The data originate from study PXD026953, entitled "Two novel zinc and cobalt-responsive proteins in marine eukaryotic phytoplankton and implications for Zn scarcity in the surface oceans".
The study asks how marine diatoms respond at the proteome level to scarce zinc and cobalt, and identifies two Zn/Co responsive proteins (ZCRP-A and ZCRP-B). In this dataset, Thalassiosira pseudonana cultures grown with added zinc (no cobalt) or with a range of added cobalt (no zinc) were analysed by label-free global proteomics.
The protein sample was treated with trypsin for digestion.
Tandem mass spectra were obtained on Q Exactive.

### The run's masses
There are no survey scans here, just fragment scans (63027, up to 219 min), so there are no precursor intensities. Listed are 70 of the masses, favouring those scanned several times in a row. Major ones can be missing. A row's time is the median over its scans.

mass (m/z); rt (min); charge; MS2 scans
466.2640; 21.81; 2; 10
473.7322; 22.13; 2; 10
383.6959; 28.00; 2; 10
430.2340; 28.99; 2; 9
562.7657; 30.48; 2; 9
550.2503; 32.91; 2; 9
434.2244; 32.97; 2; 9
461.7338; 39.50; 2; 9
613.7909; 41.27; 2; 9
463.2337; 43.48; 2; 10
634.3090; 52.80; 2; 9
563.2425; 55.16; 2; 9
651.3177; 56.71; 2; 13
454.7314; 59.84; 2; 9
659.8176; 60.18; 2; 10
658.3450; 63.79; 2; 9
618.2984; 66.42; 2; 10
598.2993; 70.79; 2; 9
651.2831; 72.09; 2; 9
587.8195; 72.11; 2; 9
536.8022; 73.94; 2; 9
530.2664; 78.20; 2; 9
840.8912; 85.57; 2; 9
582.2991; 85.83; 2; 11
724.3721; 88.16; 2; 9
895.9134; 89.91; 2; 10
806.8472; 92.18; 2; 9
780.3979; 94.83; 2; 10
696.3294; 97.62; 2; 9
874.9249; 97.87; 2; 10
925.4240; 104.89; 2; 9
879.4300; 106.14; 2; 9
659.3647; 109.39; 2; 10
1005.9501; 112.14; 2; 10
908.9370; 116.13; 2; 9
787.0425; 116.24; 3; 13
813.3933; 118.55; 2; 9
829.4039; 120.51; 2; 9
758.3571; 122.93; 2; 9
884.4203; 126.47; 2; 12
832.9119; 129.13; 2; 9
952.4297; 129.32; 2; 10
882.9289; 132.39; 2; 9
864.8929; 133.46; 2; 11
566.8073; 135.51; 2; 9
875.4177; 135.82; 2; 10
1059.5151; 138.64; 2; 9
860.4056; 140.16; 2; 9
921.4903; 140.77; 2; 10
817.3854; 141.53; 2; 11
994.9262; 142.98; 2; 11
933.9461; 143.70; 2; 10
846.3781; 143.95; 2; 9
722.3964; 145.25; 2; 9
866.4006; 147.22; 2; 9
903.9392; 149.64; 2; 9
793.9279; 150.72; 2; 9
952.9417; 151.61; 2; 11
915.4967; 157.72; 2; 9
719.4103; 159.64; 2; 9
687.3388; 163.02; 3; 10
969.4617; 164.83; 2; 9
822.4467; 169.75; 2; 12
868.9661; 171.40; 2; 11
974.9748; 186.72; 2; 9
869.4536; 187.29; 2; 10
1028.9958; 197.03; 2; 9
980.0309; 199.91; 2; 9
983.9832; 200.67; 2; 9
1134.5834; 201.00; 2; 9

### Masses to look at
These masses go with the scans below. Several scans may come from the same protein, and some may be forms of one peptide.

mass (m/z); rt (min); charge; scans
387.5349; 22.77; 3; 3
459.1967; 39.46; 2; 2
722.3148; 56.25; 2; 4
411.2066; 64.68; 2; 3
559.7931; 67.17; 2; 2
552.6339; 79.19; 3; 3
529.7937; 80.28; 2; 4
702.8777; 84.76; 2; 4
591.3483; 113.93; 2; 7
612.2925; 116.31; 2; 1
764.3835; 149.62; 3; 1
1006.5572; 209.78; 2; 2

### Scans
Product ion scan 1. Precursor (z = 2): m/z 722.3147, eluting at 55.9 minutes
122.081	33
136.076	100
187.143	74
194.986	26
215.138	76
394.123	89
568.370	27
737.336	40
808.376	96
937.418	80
Ranking:
1. YDDLEAGTSTSER 90%
Explained peaks: 136.076 = imm(Y); 394.123 = b3; 737.336 = y7; 808.376 = y8; 937.418 = y9

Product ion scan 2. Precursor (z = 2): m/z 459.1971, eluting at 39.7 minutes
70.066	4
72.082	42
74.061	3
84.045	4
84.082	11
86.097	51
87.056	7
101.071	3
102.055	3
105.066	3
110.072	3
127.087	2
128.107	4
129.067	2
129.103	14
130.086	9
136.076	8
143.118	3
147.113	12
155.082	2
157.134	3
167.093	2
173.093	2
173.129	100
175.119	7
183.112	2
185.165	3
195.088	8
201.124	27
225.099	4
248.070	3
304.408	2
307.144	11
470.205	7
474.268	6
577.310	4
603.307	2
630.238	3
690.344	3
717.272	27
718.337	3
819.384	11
Ranking:
1. SLSC[Carbamidomethyl]YC[Carbamidomethyl]K 99%
Explained peaks: 84.082 = imm(K-NH3); 86.097 = imm(L/I); 129.103 = y1-H2O; 130.086 = y1-NH3; 136.076 = imm(Y); 147.113 = y1; 173.129 = a2; 183.112 = b2-H2O; 201.124 = b2; 248.070 = int SC[Carbamidomethyl]; 307.144 = y2; 470.205 = y3; 630.238 = y4; 717.272 = y5

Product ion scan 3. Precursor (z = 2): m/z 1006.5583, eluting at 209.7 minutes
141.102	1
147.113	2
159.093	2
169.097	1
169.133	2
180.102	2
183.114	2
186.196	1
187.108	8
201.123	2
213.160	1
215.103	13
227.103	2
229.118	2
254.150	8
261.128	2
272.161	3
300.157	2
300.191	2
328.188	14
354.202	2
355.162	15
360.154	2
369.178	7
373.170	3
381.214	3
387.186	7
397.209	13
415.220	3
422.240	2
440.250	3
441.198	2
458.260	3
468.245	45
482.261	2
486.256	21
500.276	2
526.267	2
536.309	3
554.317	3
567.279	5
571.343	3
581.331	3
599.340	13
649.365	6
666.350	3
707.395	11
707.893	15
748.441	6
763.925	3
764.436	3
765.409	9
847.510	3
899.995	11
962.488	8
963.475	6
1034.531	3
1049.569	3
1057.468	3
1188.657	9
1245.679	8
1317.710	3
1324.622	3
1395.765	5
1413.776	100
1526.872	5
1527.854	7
Ranking:
1. DVLSALPAGPVNIVVSDAFK 99%
Explained peaks: 141.102 = int PA-CO; 147.113 = y1; 169.097 = int PA; 183.114 = int LS-H2O; 187.108 = a2; 201.123 = int LS; 213.160 = int VL; 215.103 = b2; 254.150 = int GPV; 272.161 = int LSA; 300.191 = a3; 328.188 = b3; 373.170 = int VSDA; 397.209 = b4-H2O; 415.220 = b4; 422.240 = int PAGPV; 458.260 = a5; 468.245 = b5-H2O; 486.256 = b5; 567.279 = y5; 571.343 = a6; 581.331 = b6-H2O; 599.340 = b6; 666.350 = y6; 707.395 = y14^2; 707.893 = y14^2 isotope; 763.925 = y15^2; 765.409 = y7; 1188.657 = y11; 1245.679 = y12; 1395.765 = y14-H2O; 1413.776 = y14; 1526.872 = y15

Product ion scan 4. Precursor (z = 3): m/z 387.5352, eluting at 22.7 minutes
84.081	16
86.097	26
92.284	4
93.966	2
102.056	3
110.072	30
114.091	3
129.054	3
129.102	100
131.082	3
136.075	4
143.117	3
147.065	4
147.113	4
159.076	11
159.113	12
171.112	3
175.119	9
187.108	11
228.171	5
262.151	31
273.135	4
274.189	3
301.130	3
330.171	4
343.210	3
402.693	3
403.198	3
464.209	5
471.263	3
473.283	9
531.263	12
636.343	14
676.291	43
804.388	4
Ranking:
1. VSAVKPDSDSR 99%
Explained peaks: 84.081 = imm(K-NH3); 159.113 = a2; 175.119 = y1; 187.108 = b2; 262.151 = y2; 402.693 = y7^2; 464.209 = y4; 531.263 = y10^2; 676.291 = y6; 804.388 = y7

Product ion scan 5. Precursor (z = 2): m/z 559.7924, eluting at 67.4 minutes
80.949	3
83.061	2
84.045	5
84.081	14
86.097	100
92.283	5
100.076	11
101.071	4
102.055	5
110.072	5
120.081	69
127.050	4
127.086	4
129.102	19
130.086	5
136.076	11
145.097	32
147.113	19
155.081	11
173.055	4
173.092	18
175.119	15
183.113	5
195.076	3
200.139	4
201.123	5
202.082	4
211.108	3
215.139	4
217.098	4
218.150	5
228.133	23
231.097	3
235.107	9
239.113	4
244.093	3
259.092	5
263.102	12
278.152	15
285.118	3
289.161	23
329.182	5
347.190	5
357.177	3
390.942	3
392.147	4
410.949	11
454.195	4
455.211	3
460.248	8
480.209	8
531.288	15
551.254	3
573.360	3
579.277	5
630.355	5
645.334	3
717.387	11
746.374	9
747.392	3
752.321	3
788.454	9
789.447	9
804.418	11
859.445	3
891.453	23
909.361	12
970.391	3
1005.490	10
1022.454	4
Ranking:
1. INSSSVAGLDR 99%
Explained peaks: 86.097 = imm(L/I); 175.119 = y1; 200.139 = a2; 211.108 = b2-NH3; 228.133 = b2; 357.177 = int AGLD; 460.248 = y4; 531.288 = y5; 630.355 = y6; 717.387 = y7; 804.418 = y8; 891.453 = y9; 1005.490 = y10

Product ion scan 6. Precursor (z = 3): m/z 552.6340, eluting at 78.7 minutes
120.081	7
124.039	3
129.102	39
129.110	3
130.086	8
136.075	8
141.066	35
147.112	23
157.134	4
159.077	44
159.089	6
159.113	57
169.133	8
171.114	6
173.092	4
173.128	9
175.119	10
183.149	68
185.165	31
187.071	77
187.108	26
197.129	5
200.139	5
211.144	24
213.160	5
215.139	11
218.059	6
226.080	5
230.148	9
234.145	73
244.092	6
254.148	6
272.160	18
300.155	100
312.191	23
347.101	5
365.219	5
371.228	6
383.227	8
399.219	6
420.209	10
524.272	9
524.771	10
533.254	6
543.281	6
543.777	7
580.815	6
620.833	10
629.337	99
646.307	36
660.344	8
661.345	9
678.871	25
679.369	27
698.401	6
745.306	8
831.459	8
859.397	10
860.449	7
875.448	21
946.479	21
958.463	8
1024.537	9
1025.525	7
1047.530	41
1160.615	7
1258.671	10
Ranking:
1. GEIVPITATKPEADSK 99%
Explained peaks: 129.102 = y1-H2O; 130.086 = y1-NH3; 147.112 = y1; 159.077 = a2; 169.133 = int VP-CO; 173.092 = int TA; 183.149 = int PI-CO; 185.165 = int IV-CO; 187.071 = b2; 197.129 = int VP; 211.144 = int PI; 213.160 = int IV; 215.139 = int IT; 230.148 = int TK; 234.145 = y2; 272.160 = a3; 300.155 = b3; 312.191 = int PIT; 371.228 = a4; 383.227 = int PITA; 399.219 = b4; 420.209 = y4; 524.272 = y10^2; 524.771 = y10^2 isotope; 580.815 = y11^2; 629.337 = y12^2; 646.307 = y6; 678.871 = y13^2; 679.369 = y13^2 isotope; 875.448 = y8; 946.479 = y9; 1047.530 = y10; 1160.615 = y11

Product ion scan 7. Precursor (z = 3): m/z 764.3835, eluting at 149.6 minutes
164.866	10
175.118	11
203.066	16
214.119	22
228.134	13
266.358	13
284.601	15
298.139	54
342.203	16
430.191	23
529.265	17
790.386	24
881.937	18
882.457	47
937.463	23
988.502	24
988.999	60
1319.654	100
Ranking:
1. DSINVESVKPDGIFGNTELEK 90%
Explained peaks: 203.066 = b2; 214.119 = int NV; 228.134 = int IN; 298.139 = b3-H2O; 430.191 = b4; 529.265 = b5; 790.386 = y7; 881.937 = y16^2; 937.463 = y8; 988.502 = y18^2; 1319.654 = y12

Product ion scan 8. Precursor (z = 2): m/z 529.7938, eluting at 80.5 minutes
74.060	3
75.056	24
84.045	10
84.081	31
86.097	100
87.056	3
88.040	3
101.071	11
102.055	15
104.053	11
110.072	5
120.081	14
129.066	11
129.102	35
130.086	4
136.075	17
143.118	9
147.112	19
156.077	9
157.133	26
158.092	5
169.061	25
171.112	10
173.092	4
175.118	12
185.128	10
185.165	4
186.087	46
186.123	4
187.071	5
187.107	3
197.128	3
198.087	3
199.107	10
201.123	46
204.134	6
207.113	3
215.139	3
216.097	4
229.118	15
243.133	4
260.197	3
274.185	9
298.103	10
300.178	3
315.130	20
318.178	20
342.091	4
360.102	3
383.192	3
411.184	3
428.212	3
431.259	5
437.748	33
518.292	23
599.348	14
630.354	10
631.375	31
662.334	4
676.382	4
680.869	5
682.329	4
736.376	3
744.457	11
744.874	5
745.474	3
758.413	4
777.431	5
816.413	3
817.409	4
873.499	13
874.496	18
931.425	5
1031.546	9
Ranking:
1. GQEIISINGK 99%
Explained peaks: 84.045 = imm(E-H2O); 84.081 = imm(K-NH3); 86.097 = imm(L/I); 87.056 = imm(N); 101.071 = imm(Q); 102.055 = imm(E); 129.102 = y1-H2O; 130.086 = y1-NH3; 147.112 = y1; 158.092 = a2; 169.061 = b2-NH3; 186.087 = b2; 186.123 = y2-H2O; 187.107 = y2-NH3; 204.134 = y2; 298.103 = b3-NH3; 315.130 = b3; 318.178 = y3; 411.184 = b4-NH3; 428.212 = b4; 431.259 = y4; 518.292 = y5; 631.375 = y6; 744.457 = y7; 873.499 = y8

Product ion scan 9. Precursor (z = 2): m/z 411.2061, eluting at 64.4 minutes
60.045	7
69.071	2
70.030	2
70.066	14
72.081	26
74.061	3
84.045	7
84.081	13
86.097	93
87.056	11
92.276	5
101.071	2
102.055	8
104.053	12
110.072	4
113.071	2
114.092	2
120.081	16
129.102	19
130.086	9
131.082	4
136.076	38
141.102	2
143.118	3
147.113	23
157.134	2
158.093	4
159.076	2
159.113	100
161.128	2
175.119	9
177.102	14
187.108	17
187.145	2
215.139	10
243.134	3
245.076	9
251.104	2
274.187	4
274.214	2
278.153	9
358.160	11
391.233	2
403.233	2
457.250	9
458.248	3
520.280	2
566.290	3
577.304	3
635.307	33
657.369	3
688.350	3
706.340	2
Ranking:
1. SVDELMK 98%
Explained peaks: 60.045 = a1; 72.081 = imm(V); 84.045 = imm(E-H2O); 84.081 = imm(K-NH3); 86.097 = imm(L/I); 102.055 = imm(E); 104.053 = imm(M); 129.102 = y1-H2O; 130.086 = y1-NH3; 147.113 = y1; 159.113 = a2; 187.108 = b2; 215.139 = int EL-CO; 243.134 = int EL; 245.076 = int DE; 278.153 = y2; 358.160 = int DEL; 391.233 = y3; 520.280 = y4; 635.307 = y5

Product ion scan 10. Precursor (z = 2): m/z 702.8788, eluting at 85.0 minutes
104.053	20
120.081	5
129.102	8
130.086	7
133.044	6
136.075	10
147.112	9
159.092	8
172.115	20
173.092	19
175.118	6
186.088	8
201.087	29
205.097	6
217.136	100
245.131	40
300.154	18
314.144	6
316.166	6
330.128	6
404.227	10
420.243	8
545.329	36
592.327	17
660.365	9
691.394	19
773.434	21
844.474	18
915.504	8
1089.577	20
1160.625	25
Ranking:
1. MIANGNIVTATATK 90%
Explained peaks: 104.053 = imm(M); 129.102 = y1-H2O; 130.086 = y1-NH3; 147.112 = y1; 173.092 = int TA; 186.088 = int AN; 217.136 = a2; 245.131 = b2; 316.166 = b3; 420.243 = y4; 592.327 = y6; 691.394 = y7; 1089.577 = y11; 1160.625 = y12

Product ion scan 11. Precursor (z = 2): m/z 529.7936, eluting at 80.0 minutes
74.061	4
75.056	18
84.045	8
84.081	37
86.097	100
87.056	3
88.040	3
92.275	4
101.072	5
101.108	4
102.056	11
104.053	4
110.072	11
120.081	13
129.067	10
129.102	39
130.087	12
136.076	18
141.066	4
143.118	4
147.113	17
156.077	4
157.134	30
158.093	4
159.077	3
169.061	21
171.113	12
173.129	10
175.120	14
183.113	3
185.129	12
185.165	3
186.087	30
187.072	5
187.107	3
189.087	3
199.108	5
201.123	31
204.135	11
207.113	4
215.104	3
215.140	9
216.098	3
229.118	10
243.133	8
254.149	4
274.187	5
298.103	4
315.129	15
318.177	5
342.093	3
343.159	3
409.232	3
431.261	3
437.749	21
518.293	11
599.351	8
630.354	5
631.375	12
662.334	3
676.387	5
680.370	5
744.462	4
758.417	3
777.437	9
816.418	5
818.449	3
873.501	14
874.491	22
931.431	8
The same precursor as scan 8. Recurring here: that scan's y1, y2, y3, y4, y5, y6, y7 and y8.
Ranking:
1. GQEIISINGK 99%
Explained peaks: 84.045 = imm(E-H2O); 84.081 = imm(K-NH3); 86.097 = imm(L/I); 87.056 = imm(N); 101.072 = imm(Q); 101.108 = imm(K); 102.056 = imm(E); 129.102 = y1-H2O; 130.087 = y1-NH3; 147.113 = y1; 158.093 = a2; 169.061 = b2-NH3; 186.087 = b2; 187.107 = y2-NH3; 204.135 = y2; 298.103 = b3-NH3; 315.129 = b3; 318.177 = y3; 431.261 = y4; 518.293 = y5; 631.375 = y6; 744.462 = y7; 873.501 = y8

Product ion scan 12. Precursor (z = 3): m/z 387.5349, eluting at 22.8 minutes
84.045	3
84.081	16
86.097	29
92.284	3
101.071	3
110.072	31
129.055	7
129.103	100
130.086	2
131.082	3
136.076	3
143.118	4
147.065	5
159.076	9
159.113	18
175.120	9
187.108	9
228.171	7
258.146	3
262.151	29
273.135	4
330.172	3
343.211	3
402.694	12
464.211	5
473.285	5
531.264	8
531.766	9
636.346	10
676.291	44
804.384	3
Same precursor as scan 4 and at about the same time. The peaks in common include that scan's b2, y1, y2, y4, y6, y7, y7^2 and y10^2.
Ranking:
1. VSAVKPDSDSR 99%
Explained peaks: 84.081 = imm(K-NH3); 159.113 = a2; 175.120 = y1; 187.108 = b2; 258.146 = b3; 262.151 = y2; 402.694 = y7^2; 464.211 = y4; 531.264 = y10^2; 531.766 = y10^2 isotope; 676.291 = y6; 804.384 = y7

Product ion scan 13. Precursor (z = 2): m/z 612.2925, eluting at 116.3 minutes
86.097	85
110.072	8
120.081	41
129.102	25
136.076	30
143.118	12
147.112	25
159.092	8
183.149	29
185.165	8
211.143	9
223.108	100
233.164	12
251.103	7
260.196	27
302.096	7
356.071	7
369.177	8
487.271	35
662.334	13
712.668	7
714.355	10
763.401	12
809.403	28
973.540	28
Ranking:
1. EDGIFGDTELK 99%
Explained peaks: 86.097 = imm(L/I); 120.081 = imm(F); 129.102 = y1-H2O; 147.112 = y1; 260.196 = y2; 302.096 = b3; 662.334 = y6; 809.403 = y7

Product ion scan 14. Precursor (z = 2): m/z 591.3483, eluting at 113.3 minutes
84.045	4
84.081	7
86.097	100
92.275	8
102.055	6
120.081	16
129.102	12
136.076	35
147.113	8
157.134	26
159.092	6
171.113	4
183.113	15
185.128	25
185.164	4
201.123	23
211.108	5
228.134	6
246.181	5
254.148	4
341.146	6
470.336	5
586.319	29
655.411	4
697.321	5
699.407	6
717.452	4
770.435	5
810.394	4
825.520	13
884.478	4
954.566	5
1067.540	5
Ranking:
1. ALLNALPAGDVK 99%
Explained peaks: 84.081 = imm(K-NH3); 86.097 = imm(L/I); 129.102 = y1-H2O; 147.113 = y1; 157.134 = a2; 185.128 = b2; 228.134 = int LN; 246.181 = y2; 341.146 = int PAGD; 586.319 = y6; 699.407 = y7; 770.435 = y8; 884.478 = y9

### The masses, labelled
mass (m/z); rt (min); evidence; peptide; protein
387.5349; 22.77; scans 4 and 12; VSAVKPDSDSR; PDZ domain-containing protein (B8BWS4)
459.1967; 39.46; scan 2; SLSC[Carbamidomethyl]YC[Carbamidomethyl]K; PDZ domain-containing protein (B8BWS4)
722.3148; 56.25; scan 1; YDDLEAGTSTSER; PDZ domain-containing protein (B8BWS4)
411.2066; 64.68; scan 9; SVDELMK; PDZ domain-containing protein (B8BWS4)
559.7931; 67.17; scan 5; INSSSVAGLDR; PDZ domain-containing protein (B8BWS4)
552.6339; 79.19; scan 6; GEIVPITATKPEADSK; PDZ domain-containing protein (B8BWS4)
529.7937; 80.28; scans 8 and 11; GQEIISINGK; PDZ domain-containing protein (B8BWS4)
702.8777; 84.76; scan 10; MIANGNIVTATATK; PDZ domain-containing protein (B8BWS4)
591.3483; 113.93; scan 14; ALLNALPAGDVK; PDZ domain-containing protein (B8BWS4)
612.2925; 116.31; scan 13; EDGIFGDTELK; PDZ domain-containing protein (B8BWS4)
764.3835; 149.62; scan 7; DSINVESVKPDGIFGNTELEK; PDZ domain-containing protein (B8BWS4)
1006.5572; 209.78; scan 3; DVLSALPAGPVNIVVSDAFK; PDZ domain-containing protein (B8BWS4)

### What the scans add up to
- Scans 1, 2, 3, 4, 5, 6, 7, 8, 9, 10, 11, 12, 13 and 14: 12 peptides of PDZ domain-containing protein (THAPSDRAFT_21595, B8BWS4, Thalassiosira pseudonana). These scans cover residues 86-92, 464-476, 567-577, 597-607, 696-705, 834-849, 859-879, 901-920, 922-935, 977-987, 992-1003 and 1101-1107 of its 1129 residues.